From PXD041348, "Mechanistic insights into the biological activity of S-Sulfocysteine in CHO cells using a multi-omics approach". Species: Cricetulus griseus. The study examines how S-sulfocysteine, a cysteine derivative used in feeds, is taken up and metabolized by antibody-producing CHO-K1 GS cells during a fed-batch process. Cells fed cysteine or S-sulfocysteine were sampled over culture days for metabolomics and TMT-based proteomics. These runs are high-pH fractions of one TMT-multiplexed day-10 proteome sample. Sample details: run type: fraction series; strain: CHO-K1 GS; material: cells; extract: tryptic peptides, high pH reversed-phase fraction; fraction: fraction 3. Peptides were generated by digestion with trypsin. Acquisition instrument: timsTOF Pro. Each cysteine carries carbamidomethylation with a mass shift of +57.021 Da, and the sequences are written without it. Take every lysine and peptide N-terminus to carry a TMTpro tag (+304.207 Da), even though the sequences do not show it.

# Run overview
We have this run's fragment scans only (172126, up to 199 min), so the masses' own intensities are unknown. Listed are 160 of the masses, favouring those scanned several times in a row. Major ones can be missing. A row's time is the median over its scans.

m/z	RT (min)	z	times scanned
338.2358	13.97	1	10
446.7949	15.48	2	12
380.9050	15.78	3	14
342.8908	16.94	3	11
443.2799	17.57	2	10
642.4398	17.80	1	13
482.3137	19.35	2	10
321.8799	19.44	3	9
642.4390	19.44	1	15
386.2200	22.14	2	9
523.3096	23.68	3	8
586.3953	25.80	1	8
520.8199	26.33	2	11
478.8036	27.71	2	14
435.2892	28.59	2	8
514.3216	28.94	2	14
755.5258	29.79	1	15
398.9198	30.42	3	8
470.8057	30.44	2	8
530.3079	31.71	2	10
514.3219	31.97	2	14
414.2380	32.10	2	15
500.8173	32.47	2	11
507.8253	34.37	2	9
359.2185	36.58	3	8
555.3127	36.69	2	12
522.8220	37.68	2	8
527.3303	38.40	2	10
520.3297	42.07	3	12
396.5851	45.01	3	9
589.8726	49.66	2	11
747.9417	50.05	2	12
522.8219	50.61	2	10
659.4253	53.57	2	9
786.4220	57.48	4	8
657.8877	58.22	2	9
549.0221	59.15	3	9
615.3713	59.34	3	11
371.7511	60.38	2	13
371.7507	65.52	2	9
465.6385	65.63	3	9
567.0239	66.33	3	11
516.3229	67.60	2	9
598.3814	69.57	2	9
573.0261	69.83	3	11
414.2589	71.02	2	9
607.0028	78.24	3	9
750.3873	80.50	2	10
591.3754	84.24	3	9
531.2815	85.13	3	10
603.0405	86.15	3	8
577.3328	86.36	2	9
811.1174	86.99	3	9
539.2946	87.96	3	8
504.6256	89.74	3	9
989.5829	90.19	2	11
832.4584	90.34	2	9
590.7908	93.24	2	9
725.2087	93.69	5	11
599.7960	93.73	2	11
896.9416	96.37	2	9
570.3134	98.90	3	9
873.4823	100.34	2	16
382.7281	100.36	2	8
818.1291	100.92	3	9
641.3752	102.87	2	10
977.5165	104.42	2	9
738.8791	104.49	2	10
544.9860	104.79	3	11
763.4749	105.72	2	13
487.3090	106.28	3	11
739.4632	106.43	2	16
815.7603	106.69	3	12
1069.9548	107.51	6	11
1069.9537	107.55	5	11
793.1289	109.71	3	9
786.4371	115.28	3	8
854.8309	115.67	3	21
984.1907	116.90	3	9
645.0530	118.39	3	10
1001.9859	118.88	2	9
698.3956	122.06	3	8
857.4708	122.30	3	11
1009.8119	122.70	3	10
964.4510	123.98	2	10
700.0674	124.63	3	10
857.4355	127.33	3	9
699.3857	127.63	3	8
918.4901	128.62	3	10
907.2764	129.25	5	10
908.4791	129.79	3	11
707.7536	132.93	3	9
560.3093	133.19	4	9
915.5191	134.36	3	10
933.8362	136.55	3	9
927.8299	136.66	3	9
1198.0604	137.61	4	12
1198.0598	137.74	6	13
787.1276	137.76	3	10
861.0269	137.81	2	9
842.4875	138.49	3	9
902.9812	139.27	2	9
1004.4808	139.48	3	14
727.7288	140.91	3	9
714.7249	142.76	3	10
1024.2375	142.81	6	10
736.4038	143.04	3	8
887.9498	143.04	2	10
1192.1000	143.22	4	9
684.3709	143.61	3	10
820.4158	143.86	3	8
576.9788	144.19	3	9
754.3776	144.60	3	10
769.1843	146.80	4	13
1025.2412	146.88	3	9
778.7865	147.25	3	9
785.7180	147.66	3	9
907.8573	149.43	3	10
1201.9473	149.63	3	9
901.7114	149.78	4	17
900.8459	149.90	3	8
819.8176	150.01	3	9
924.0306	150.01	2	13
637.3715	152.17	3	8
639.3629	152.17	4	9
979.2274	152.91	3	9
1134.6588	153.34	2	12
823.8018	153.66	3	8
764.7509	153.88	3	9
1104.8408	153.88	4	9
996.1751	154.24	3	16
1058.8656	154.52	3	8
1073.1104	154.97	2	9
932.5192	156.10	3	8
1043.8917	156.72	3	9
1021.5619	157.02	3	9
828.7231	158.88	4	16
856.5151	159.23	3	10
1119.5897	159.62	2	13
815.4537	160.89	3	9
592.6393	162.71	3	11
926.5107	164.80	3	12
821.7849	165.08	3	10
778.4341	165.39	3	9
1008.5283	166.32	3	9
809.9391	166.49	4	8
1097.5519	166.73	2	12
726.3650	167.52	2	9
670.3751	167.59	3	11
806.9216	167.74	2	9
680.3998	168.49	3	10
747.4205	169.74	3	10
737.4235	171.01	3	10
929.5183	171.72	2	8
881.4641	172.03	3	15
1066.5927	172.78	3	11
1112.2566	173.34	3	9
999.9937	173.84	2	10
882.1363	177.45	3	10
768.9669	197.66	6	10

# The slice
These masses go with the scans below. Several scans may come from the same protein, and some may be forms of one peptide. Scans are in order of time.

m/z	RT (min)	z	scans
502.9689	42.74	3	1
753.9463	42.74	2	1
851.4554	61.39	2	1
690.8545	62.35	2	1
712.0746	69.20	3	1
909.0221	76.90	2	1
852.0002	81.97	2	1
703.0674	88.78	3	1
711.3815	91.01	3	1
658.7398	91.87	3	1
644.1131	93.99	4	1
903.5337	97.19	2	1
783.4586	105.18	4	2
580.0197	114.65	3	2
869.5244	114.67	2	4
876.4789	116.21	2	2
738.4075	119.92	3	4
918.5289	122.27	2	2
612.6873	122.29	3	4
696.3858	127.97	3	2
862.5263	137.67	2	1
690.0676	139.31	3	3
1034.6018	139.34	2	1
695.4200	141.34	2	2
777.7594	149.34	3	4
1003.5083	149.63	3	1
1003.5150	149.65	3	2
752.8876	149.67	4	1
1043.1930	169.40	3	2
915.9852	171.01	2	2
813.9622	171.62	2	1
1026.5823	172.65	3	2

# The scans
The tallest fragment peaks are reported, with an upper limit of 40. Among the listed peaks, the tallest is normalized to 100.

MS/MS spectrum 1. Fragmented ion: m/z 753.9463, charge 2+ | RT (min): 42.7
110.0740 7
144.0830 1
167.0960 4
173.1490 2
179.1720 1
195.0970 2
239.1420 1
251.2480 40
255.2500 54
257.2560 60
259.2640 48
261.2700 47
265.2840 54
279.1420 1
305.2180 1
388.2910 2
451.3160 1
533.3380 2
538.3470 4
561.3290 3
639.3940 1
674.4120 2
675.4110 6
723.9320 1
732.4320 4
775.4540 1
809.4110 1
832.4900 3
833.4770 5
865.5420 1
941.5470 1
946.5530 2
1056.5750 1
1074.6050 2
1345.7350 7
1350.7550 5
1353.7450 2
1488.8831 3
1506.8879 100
Call: QQLTGHSK 0.90
Protein: Talin 1 (Tln1, A0A8C2QN44)
Explained peaks: imm H 110.0740, y1 451.3160, a2 533.3380, y2 538.3470, b2 561.3290, b3 674.4120, y3 675.4110, y4 732.4320, b4 775.4540, b5 832.4900, y5 833.4770, y6 946.5530, b7 1056.5750, y7 1074.6050, p 1506.8879

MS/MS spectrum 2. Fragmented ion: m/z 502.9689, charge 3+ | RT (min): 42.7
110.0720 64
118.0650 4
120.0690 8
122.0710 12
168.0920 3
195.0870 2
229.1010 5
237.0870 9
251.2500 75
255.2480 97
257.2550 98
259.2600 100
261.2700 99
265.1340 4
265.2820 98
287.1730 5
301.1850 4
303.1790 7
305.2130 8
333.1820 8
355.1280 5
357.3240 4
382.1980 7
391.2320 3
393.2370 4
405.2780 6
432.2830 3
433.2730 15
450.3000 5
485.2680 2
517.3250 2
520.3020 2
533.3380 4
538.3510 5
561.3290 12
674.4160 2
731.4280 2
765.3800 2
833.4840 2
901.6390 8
Same neutral mass as scan 1, in a different charge state and at about the same time. Recurring here: that scan's b2, b3, y2 and y5.
Call: QQLTGHSK 0.90
Protein: Talin 1 (Tln1, A0A8C2QN44)
Explained peaks: imm H 110.0720, cleaved tag 305.2130, a1 405.2780, b1 433.2730, b6++ 485.2680, a2 533.3380, y2 538.3510, b2 561.3290, b3 674.4160, y5 833.4840

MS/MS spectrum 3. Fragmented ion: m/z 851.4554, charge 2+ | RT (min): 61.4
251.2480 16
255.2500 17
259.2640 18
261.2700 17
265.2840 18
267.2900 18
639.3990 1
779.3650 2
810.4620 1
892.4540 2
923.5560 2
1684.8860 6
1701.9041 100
Call: CAQDLGNSTK 0.90
Protein: Talin 1 (Tln1, A0A8C2QN44)
Explained peaks: y3 639.3990, b4 779.3650, y5 810.4620, b5 892.4540, y6 923.5560, p 1701.9041

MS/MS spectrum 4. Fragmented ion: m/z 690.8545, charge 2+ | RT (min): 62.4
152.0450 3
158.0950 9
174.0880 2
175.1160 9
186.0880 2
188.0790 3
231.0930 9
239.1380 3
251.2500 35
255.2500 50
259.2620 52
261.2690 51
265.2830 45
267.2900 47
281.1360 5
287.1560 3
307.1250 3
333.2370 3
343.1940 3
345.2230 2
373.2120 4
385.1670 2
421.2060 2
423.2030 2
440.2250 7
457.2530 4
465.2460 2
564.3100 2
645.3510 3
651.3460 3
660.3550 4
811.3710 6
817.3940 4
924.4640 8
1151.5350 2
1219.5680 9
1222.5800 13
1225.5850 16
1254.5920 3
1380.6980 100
Call: CVSCLPGQR 0.90
Protein: Talin 1 (Tln1, A0A8C2QN44)
Explained peaks: y1-NH3 158.0950, y1 175.1160, y4-NH3 440.2250, y4 457.2530, b1 465.2460, b2 564.3100, b3 651.3460, b4 811.3710, y7 817.3940, b5 924.4640, p 1380.6980

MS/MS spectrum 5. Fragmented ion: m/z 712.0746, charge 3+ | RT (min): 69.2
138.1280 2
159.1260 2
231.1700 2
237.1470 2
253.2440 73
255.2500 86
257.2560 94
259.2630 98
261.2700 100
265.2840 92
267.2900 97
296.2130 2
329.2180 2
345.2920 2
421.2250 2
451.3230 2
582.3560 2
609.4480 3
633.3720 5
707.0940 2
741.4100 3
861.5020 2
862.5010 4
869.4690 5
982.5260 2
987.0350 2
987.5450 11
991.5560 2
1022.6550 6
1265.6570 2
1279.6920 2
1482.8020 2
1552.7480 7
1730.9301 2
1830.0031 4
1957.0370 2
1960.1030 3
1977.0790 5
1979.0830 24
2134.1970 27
Call: VKADQDSEAMK 0.90
Protein: Talin 1 (Tln1, A0A8C2QN44)
Explained peaks: y1 451.3230, y2 582.3560, b6++ 633.3720, b8++ 741.4100, y5 869.4690, b4 1022.6550, y10 1730.9301, p 2134.1970

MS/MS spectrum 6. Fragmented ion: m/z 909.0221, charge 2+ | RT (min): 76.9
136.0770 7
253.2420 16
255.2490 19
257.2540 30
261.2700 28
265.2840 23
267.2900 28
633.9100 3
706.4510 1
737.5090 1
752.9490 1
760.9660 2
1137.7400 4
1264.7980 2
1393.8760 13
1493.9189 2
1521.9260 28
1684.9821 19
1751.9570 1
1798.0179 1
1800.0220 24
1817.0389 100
Call: KSTVLQQQYN 0.99
Protein: Talin 1 (Tln1, A0A8C2QN44)
Explained peaks: imm Y 136.0770, b1 737.5090, b8-NH3++ 752.9490, b5 1137.7400, b7 1393.8760, a8 1493.9189, b8 1521.9260, b9 1684.9821, p 1817.0389

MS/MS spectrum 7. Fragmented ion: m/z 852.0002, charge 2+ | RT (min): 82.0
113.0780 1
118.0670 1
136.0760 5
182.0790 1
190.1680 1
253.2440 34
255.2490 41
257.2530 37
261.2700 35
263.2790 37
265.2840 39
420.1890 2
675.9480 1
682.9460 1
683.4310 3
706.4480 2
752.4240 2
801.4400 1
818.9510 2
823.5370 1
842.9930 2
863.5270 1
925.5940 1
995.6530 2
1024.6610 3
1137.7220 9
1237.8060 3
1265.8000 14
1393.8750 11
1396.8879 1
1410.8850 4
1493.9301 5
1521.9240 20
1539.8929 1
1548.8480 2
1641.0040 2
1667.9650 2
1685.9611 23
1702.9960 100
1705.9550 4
Call: KSTVLQQQY 0.65
Protein: Talin 1 (Tln1, A0A8C2QN44), if the peptide is right
Explained peaks: imm Y 136.0760, y1 182.0790, y3-H2O 420.1890, p-H2O++ 842.9930, b3 925.5940, b4 1024.6610, a6 1237.8060, b6 1265.8000, b7 1393.8750, a8 1493.9301, b8 1521.9240, p 1702.9960

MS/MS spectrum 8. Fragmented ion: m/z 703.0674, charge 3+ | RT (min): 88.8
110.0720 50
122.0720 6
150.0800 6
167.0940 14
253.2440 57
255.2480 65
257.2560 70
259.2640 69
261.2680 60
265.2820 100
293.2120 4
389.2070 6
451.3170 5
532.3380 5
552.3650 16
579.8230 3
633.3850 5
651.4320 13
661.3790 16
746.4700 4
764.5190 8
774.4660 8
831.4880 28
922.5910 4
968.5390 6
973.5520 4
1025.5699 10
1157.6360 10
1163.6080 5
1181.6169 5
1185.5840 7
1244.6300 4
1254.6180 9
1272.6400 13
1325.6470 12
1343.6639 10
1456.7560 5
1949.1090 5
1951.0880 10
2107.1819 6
Call: VQELGHGCSALVTK 0.99
Protein: Talin 1 (Tln1, A0A8C2QN44)
Explained peaks: imm H 110.0720, y1 451.3170, b2 532.3380, y2 552.3650, a3 633.3850, y3 651.4320, b3 661.3790, a4 746.4700, y4 764.5190, b4 774.4660, b5 831.4880, y6 922.5910, b6 968.5390, b7 1025.5699, b8 1185.5840, a9 1244.6300, b9-H2O 1254.6180, b9 1272.6400, b10-H2O 1325.6470, b10 1343.6639, b11 1456.7560, p 2107.1819

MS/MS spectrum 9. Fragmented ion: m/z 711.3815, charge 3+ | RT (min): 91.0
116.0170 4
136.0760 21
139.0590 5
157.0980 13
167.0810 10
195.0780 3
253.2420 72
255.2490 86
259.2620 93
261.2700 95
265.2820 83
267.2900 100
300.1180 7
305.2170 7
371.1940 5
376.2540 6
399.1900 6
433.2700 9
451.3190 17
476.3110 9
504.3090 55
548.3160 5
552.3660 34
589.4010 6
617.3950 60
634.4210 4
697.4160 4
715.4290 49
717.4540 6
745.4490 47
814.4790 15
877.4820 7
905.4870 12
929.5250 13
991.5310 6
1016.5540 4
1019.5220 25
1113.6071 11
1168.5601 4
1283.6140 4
Call: AGALQCNPSDVYTK 0.99
Protein: Talin 1 (Tln1, A0A8C2QN44)
Explained peaks: imm Y 136.0760, internal PSD 300.1180, b1 376.2540, b2 433.2700, y1 451.3190, a3 476.3110, b3 504.3090, y2 552.3660, a4 589.4010, b4 617.3950, y3-H2O 697.4160, y3 715.4290, a5 717.4540, b5 745.4490, a6 877.4820, b6 905.4870, y5 929.5250, a7 991.5310, y6 1016.5540, b7 1019.5220, y7 1113.6071

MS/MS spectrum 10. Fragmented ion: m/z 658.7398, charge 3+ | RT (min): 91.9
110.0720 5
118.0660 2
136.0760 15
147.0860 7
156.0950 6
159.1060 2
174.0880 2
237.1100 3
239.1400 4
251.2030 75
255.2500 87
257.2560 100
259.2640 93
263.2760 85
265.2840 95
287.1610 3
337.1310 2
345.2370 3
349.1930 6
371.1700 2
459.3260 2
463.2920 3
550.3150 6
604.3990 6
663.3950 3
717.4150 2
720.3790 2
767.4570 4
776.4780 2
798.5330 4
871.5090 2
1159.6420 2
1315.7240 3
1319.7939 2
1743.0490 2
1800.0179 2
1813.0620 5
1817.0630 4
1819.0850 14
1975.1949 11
Call: ASSLIDEAKK 0.90
Protein: Talin 1 (Tln1, A0A8C2QN44)
Explained peaks: b2 463.2920, b3 550.3150, b4 663.3950, b5 776.4780

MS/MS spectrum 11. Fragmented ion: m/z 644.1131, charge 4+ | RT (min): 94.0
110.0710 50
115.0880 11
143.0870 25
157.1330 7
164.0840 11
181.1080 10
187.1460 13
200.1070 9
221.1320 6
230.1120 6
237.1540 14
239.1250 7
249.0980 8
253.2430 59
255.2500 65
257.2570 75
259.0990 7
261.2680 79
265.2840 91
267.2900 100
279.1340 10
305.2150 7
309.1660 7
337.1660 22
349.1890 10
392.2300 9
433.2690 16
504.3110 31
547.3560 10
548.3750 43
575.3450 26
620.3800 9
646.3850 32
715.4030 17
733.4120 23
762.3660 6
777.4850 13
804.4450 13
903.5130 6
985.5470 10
Call: QAAASATQTIAAAQHAASAPK 0.90
Protein: Talin 1 (Tln1, A0A8C2QN44)
Explained peaks: imm H 110.0710, internal AAS 230.1120, cleaved tag 305.2150, b1 433.2690, b2 504.3110, a3 547.3560, y2 548.3750, b3 575.3450, b4 646.3850, b5-H2O 715.4030, b5 733.4120, y5 777.4850, b6 804.4450

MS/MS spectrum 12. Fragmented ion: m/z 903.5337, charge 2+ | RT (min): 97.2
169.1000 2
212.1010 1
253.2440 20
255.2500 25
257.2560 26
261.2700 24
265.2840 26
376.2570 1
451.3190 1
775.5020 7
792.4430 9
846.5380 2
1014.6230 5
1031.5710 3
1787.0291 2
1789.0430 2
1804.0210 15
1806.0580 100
Call: ALSTDPAAPNLK 0.90
Protein: Talin 1 (Tln1, A0A8C2QN44)
Explained peaks: b1 376.2570, y1 451.3190, y4 775.5020, b5 792.4430, y5 846.5380, y7 1014.6230, b8 1031.5710, p 1806.0580

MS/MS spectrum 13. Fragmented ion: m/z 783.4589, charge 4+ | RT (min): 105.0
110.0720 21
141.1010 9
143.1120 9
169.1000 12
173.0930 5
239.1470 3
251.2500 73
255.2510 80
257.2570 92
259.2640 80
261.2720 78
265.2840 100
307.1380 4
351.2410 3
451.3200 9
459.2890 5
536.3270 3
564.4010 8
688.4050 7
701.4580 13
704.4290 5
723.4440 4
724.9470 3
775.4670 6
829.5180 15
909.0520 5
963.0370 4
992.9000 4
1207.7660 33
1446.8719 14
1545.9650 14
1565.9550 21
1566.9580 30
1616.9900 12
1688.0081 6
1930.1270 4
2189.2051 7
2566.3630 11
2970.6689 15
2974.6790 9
Call: LASQAKPAAVAAENEEIGAHIK 0.99
Protein: Talin 1 (Tln1, A0A8C2QN44)
Explained peaks: imm H 110.0720, y3++ 351.2410, y1 451.3200, y7++ 536.3270, y2 564.4010, y3 701.4580, b4 704.4290, b5 775.4670, y5 829.5180, b13++ 909.0520, b6 1207.7660, b9 1446.8719, b10 1545.9650, b11 1616.9900, b12 1688.0081, b16 2189.2051

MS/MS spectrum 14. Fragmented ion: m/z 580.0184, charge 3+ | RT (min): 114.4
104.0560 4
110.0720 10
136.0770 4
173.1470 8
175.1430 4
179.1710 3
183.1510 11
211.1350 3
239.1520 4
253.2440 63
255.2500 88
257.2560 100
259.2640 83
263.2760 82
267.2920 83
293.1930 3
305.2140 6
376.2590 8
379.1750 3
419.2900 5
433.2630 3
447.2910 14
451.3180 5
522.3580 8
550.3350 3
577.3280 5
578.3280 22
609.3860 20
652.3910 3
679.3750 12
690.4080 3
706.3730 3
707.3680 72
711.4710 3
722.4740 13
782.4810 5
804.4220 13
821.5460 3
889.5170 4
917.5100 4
Call: AAMEPIVISAK 0.99
Protein: Talin 1 (Tln1, A0A8C2QN44)
Explained peaks: cleaved tag 305.2140, b1 376.2590, a2 419.2900, b2 447.2910, y1 451.3180, y2 522.3580, a3 550.3350, b3 578.3280, y3 609.3860, a4 679.3750, b4 707.3680, y4 722.4740, b5 804.4220, y5 821.5460, a6 889.5170, b6 917.5100

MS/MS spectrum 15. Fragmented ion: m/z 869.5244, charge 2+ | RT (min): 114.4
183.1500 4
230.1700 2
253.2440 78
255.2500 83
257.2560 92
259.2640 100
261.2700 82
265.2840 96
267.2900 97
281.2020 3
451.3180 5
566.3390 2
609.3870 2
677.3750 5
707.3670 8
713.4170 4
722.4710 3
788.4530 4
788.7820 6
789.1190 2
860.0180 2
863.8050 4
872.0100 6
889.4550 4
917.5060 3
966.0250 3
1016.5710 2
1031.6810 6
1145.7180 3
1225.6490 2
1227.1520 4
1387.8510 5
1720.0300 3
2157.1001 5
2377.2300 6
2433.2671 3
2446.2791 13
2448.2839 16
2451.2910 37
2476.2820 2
Same neutral mass as scan 14, at another charge and at about the same time. The peaks in common include that scan's b4, b6, y1, y3 and y4.
Call: AAMEPIVISAK 0.90
Protein: Talin 1 (Tln1, A0A8C2QN44)
Explained peaks: y1 451.3180, y3 609.3870, b4 707.3670, y4 722.4710, b6 917.5060, b7 1016.5710, y7 1031.6810

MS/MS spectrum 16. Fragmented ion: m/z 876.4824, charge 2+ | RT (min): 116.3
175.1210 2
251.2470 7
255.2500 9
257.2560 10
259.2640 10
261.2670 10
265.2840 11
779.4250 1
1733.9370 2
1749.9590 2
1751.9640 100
Call: TMLESAGGLIQTAR 0.60
Protein: Talin 1 (Tln1, A0A8C2QN44), if the peptide is right
Explained peaks: y1 175.1210, b4 779.4250, p 1751.9640

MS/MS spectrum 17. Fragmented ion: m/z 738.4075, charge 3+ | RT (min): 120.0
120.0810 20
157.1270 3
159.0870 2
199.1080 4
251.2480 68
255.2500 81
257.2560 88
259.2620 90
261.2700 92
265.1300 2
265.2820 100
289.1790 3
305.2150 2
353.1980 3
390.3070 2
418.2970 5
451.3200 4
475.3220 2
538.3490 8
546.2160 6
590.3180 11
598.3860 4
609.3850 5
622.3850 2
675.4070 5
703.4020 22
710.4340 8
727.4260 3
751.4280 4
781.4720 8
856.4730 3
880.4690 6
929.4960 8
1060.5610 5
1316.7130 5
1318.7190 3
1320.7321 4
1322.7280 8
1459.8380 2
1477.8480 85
Call: NGNLPEFGDAIATASK 0.90
Protein: Talin 1 (Tln1, A0A8C2QN44)
Explained peaks: imm F 120.0810, cleaved tag 305.2150, y1 451.3200, y2 538.3490, b3 590.3180, y3 609.3850, a4 675.4070, b4 703.4020, y4 710.4340, y5 781.4720, b6 929.4960

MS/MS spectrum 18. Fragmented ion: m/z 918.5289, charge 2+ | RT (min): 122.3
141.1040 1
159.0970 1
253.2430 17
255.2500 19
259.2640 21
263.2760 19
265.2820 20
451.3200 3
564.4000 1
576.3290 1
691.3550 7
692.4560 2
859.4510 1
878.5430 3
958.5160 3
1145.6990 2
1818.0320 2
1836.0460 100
Call: VGDDPAVWQLK 0.90
Protein: Talin 1 (Tln1, A0A8C2QN44)
Explained peaks: y1 451.3200, y2 564.4000, b3 576.3290, b4 691.3550, y3 692.4560, b6 859.4510, y4 878.5430, b7 958.5160, y7 1145.6990, p 1836.0460

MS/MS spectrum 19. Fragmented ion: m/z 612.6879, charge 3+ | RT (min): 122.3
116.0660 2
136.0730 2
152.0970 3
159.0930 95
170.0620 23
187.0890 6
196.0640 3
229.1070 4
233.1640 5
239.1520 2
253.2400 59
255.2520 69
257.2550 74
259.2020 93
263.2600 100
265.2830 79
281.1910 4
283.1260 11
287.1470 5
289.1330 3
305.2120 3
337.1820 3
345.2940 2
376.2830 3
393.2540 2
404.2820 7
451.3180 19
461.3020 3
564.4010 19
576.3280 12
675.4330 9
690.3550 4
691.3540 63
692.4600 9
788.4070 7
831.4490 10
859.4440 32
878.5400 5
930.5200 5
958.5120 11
The same neutral mass as scan 18, in a different charge state and at about the same time. Shared peaks include scan 18's b3, b4, b6, b7, y1, y2, y3 and y4.
Call: VGDDPAVWQLK 0.99
Protein: Talin 1 (Tln1, A0A8C2QN44)
Explained peaks: imm W 159.0930, cleaved tag 305.2120, a1 376.2830, b1 404.2820, y1 451.3180, b2 461.3020, y2 564.4010, b3 576.3280, y3-NH3 675.4330, b4 691.3540, y3 692.4600, b5 788.4070, a6 831.4490, b6 859.4440, y4 878.5400, a7 930.5200, b7 958.5120

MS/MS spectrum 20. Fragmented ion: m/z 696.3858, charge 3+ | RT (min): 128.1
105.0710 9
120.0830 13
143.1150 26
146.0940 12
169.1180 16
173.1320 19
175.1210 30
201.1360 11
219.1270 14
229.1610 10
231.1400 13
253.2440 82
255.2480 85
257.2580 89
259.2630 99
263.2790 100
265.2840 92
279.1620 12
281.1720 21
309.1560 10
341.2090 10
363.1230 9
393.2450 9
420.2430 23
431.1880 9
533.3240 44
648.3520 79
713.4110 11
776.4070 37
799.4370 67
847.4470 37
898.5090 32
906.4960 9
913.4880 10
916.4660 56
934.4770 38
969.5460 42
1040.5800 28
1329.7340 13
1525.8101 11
Call: DLDQASLAAVSQQLAPR 0.99
Protein: Talin 1 (Tln1, A0A8C2QN44)
Explained peaks: y1 175.1210, b1 420.2430, b2 533.3240, b3 648.3520, b4 776.4070, y7 799.4370, b5 847.4470, y8 898.5090, b6-H2O 916.4660, b6 934.4770, y9 969.5460, y10 1040.5800

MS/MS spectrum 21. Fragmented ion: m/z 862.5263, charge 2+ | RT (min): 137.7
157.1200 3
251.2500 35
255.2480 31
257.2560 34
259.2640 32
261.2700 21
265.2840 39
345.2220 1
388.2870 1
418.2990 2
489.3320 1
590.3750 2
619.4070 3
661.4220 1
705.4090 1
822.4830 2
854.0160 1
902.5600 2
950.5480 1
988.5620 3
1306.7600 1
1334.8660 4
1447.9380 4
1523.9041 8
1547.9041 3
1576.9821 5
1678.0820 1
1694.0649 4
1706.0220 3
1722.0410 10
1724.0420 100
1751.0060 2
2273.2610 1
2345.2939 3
Call: LATALQKLEE 0.90
Protein: a variant or close relative of Talin 1 (Tln1, A0A8C2QN44)
Explained peaks: b1 418.2990, b2 489.3320, b3 590.3750, b4 661.4220, y4 822.4830, p-NH3++ 854.0160, b6 902.5600, y5 950.5480, y9 1306.7600, b7 1334.8660, b8 1447.9380, b9 1576.9821, p 1724.0420

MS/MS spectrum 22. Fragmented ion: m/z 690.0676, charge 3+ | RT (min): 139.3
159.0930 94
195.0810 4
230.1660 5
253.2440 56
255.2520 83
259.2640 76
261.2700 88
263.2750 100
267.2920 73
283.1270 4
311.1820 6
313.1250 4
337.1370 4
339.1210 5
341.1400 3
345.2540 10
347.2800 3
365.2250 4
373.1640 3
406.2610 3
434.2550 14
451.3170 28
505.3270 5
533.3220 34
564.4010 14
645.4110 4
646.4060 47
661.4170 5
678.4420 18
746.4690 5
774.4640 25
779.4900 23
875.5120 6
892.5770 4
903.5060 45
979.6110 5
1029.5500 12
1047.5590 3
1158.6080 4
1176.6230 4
Call: EVIQEWSLTNIK 0.99
Protein: Talin 1 (Tln1, A0A8C2QN44)
Explained peaks: imm W 159.0930, a1 406.2610, b1 434.2550, y1 451.3170, a2 505.3270, b2 533.3220, y2 564.4010, b3 646.4060, y3-NH3 661.4170, y3 678.4420, a4 746.4690, b4 774.4640, y4 779.4900, a5 875.5120, y5 892.5770, b5 903.5060, y6 979.6110, b7-H2O 1158.6080, b7 1176.6230

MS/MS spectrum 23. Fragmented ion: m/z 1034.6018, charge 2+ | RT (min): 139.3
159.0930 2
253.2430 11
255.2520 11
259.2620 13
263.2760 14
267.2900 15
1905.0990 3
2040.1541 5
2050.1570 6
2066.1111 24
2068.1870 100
Call: EVIQEWSLTNIK 0.60
Protein: Talin 1 (Tln1, A0A8C2QN44), if the peptide is right
Explained peaks: imm W 159.0930, p 2068.1870

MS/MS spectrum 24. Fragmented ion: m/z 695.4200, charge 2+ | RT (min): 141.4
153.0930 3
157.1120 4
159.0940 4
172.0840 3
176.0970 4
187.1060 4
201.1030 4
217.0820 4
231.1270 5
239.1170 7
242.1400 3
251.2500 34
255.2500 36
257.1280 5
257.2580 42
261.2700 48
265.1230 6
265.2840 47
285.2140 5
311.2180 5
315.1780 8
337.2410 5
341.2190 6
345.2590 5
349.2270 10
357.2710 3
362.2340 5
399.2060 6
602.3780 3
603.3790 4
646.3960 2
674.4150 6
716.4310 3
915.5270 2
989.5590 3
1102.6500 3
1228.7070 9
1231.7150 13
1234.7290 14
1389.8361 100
Call: GLAGAVSELLR 0.90
Protein: Talin 1 (Tln1, A0A8C2QN44)
Explained peaks: b1 362.2340, b4 603.3790, b5 674.4150, y6 716.4310, y9 915.5270, b8 989.5590, b9 1102.6500, p 1389.8361

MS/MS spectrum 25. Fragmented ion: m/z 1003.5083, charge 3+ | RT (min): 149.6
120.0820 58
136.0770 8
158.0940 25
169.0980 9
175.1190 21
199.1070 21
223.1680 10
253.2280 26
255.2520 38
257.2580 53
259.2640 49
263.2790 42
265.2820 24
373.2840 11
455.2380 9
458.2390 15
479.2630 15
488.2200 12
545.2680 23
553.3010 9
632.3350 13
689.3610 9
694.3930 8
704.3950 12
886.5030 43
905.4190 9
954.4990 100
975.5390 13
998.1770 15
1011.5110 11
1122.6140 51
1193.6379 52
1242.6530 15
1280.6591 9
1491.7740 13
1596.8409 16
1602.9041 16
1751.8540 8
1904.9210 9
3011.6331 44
Call: AVDNLSAFASNPEFSSIPAQISPEGR 0.90
Protein: Talin 1 (Tln1, A0A8C2QN44)
Explained peaks: imm F 120.0820, y1-NH3 158.0940, internal PA 169.0980, y1 175.1190, y4 458.2390, y5 545.2680, b4 704.3950, b6-H2O 886.5030, y9 954.4990, b7 975.5390, b8 1122.6140, b9 1193.6379, b10 1280.6591, b12 1491.7740

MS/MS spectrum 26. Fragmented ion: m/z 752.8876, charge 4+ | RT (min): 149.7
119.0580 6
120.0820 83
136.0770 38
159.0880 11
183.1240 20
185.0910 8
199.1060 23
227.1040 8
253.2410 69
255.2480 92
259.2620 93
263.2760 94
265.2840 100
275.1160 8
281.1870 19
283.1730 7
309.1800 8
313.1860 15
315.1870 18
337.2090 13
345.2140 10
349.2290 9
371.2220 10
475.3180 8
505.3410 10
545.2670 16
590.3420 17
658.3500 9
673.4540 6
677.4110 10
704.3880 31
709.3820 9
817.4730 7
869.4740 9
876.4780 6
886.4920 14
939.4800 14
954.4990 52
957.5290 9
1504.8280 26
Same neutral mass as scan 25, in a different charge state and at about the same time. Shared peaks include scan 25's b4, y5 and y9.
Call: AVDNLSAFASNPEFSSIPAQISPEGR 0.90
Protein: Talin 1 (Tln1, A0A8C2QN44)
Explained peaks: imm F 120.0820, internal AQI 313.1860, b2 475.3180, y5 545.2670, b3 590.3420, y6 658.3500, b4 704.3880, b5 817.4730, b6-H2O 886.4920, y9 954.4990, b7-H2O 957.5290

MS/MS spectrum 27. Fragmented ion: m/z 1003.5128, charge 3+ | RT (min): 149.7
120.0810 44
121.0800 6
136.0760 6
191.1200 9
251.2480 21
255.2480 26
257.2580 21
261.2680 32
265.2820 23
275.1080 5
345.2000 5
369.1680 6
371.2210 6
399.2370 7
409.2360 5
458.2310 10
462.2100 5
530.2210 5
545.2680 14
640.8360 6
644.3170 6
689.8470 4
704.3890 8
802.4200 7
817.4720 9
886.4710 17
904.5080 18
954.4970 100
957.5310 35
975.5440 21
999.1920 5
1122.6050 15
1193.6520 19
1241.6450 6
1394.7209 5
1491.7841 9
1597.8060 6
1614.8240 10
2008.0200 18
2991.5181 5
Same neutral mass as scan 26, in a different charge state and at about the same time. Shared peaks include scan 26's b4, b5, y5 and y9.
Call: AVDNLSAFASNPEFSSIPAQISPEGR 0.90
Protein: Talin 1 (Tln1, A0A8C2QN44)
Explained peaks: imm F 120.0810, y4 458.2310, y5 545.2680, b4 704.3890, b5 817.4720, b6 904.5080, y9 954.4970, b7-H2O 957.5310, b7 975.5440, b8 1122.6050, b9 1193.6520, y12 1241.6450, b11 1394.7209, b12 1491.7841, y15-NH3 1597.8060, y15 1614.8240

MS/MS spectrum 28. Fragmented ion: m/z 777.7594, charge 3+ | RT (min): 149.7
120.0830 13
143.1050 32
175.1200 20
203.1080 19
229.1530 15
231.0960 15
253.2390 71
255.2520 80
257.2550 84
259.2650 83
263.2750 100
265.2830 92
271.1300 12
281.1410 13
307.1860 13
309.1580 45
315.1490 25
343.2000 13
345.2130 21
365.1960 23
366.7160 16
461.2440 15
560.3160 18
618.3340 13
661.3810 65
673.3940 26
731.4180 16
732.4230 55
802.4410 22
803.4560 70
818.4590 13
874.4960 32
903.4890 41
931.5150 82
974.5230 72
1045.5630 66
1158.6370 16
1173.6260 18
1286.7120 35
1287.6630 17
Call: LNEAAAGLNQAATELVQASR 0.99
Protein: Talin 1 (Tln1, A0A8C2QN44)
Explained peaks: y1 175.1200, internal TE 231.0960, y4 461.2440, y5 560.3160, b3 661.3810, y6 673.3940, b4 732.4230, y7 802.4410, b5 803.4560, b6 874.4960, y8 903.4890, b7 931.5150, y9 974.5230, y10 1045.5630, b9 1158.6370, y11 1173.6260, b10 1286.7120, y12 1287.6630

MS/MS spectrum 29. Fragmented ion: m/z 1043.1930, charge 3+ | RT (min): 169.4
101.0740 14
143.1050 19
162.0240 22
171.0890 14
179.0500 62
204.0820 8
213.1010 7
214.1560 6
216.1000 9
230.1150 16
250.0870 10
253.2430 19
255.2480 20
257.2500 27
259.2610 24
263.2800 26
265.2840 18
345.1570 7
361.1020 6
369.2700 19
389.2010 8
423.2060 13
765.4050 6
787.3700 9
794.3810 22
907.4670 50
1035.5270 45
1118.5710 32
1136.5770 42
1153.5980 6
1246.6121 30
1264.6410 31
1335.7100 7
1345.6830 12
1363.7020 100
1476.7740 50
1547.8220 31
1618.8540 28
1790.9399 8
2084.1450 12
Call: TEDSGLQTQVIAAATQCALSTSQLVAC 0.90
Protein: Talin 1 (Tln1, A0A8C2QN44)
Explained peaks: y1 179.0500, internal QT 230.1150, y2 250.0870, internal CAL 345.1570, internal LSTS 389.2010, b5 794.3810, b6 907.4670, b7 1035.5270, b8-H2O 1118.5710, b8 1136.5770, b9-H2O 1246.6121, b9 1264.6410, a10 1335.7100, b10-H2O 1345.6830, b10 1363.7020, b11 1476.7740, b12 1547.8220, b13 1618.8540, b15 1790.9399

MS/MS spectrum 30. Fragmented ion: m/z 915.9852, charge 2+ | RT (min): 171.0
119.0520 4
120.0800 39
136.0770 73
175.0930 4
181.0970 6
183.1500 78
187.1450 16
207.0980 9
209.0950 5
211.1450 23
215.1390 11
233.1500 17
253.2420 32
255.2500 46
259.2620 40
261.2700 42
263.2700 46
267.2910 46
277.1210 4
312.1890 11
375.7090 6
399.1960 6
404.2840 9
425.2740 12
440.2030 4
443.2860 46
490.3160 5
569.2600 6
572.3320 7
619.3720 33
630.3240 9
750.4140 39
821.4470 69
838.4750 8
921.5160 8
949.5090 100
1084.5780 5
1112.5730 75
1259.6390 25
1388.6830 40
Call: VSQMAQYFEPLTL 0.99
Protein: Talin 1 (Tln1, A0A8C2QN44)
Explained peaks: imm F 120.0800, imm Y 136.0770, internal PL-CO 183.1500, internal PL 211.1450, y2-H2O 215.1390, y2 233.1500, internal PLT 312.1890, b1 404.2840, y4-H2O 425.2740, y4 443.2860, y5 572.3320, b3 619.3720, b4 750.4140, b5 821.4470, a6 921.5160, b6 949.5090, a7 1084.5780, b7 1112.5730, b8 1259.6390, b9 1388.6830

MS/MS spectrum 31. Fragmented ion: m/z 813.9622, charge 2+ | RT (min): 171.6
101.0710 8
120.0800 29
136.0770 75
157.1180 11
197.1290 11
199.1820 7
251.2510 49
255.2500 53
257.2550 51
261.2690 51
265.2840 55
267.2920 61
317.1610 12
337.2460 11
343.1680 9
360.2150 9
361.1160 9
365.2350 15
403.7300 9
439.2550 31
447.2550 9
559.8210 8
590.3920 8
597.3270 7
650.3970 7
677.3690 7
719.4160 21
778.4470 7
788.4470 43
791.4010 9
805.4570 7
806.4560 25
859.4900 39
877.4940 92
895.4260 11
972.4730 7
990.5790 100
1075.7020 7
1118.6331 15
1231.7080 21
Call: TLAESALQLLYT 0.99
Protein: Talin 1 (Tln1, A0A8C2QN44)
Explained peaks: imm Q 101.0710, imm Y 136.0770, b4 719.4160, b5-H2O 788.4470, p-NH3++ 805.4570, b5 806.4560, b6-H2O 859.4900, b6 877.4940, b7 990.5790, b8 1118.6331, b9 1231.7080

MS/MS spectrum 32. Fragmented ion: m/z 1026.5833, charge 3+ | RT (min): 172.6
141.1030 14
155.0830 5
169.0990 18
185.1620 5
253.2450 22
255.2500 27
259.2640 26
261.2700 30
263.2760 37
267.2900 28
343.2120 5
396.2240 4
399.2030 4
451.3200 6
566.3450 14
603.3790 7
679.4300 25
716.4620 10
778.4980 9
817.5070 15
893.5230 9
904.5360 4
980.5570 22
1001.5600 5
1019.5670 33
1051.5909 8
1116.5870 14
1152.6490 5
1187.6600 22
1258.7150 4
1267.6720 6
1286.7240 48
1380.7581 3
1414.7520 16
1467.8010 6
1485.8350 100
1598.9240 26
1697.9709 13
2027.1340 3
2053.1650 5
Call: GVAALTSDPAVQAIVLDTASDVLDK 0.99
Protein: Talin 1 (Tln1, A0A8C2QN44)
Explained peaks: internal PAVQ 396.2240, y1 451.3200, y2 566.3450, b4 603.3790, y3 679.4300, b5 716.4620, y4 778.4980, b6 817.5070, y5 893.5230, b7 904.5360, y6 980.5570, b8-H2O 1001.5600, b8 1019.5670, y7 1051.5909, y8 1152.6490, b10 1187.6600, y9 1267.6720, b11 1286.7240, y10 1380.7581, b13-H2O 1467.8010, b13 1485.8350, b14 1598.9240, b15 1697.9709, b18 2027.1340

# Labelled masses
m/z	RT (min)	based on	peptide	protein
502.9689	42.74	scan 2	QQLTGHSK	Tln1
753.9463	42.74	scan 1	QQLTGHSK	Tln1
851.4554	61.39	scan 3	CAQDLGNSTK	Tln1
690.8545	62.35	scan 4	CVSCLPGQR	Tln1
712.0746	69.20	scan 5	VKADQDSEAMK	Tln1
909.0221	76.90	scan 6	KSTVLQQQYN	Tln1
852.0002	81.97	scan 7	KSTVLQQQY (uncertain)	Tln1, if the peptide is right
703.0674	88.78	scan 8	VQELGHGCSALVTK	Tln1
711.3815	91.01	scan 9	AGALQCNPSDVYTK	Tln1
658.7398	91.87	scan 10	ASSLIDEAKK	Tln1
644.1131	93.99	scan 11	QAAASATQTIAAAQHAASAPK	Tln1
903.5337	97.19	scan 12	ALSTDPAAPNLK	Tln1
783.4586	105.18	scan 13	LASQAKPAAVAAENEEIGAHIK	Tln1
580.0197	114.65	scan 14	AAMEPIVISAK	Tln1
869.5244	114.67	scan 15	AAMEPIVISAK	Tln1
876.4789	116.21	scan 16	TMLESAGGLIQTAR (uncertain)	Tln1, if the peptide is right
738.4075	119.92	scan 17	NGNLPEFGDAIATASK	Tln1
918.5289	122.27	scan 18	VGDDPAVWQLK	Tln1
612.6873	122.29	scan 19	VGDDPAVWQLK	Tln1
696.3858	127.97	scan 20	DLDQASLAAVSQQLAPR	Tln1
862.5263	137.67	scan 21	LATALQKLEE	a variant or close relative of Tln1
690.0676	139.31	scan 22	EVIQEWSLTNIK	Tln1
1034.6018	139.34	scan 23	EVIQEWSLTNIK (uncertain)	Tln1, if the peptide is right
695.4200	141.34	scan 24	GLAGAVSELLR	Tln1
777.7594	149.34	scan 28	LNEAAAGLNQAATELVQASR	Tln1
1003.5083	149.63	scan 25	AVDNLSAFASNPEFSSIPAQISPEGR	Tln1
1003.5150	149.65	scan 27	AVDNLSAFASNPEFSSIPAQISPEGR	Tln1
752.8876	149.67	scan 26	AVDNLSAFASNPEFSSIPAQISPEGR	Tln1
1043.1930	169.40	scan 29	TEDSGLQTQVIAAATQCALSTSQLVAC	Tln1
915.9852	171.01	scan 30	VSQMAQYFEPLTL	Tln1
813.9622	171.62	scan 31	TLAESALQLLYT	Tln1
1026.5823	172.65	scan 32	GVAALTSDPAVQAIVLDTASDVLDK	Tln1

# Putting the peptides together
- Scans 1, 2, 3, 4, 5, 6, 8, 9, 10, 11, 12, 13, 14, 15, 17, 18, 19, 20, 21, 22, 24, 25, 26, 27, 28, 29, 30, 31 and 32: 24 peptides of Talin 1 (Tln1, A0A8C2QN44) or of its close relatives. Scans 7, 16 and 23 may belong here too.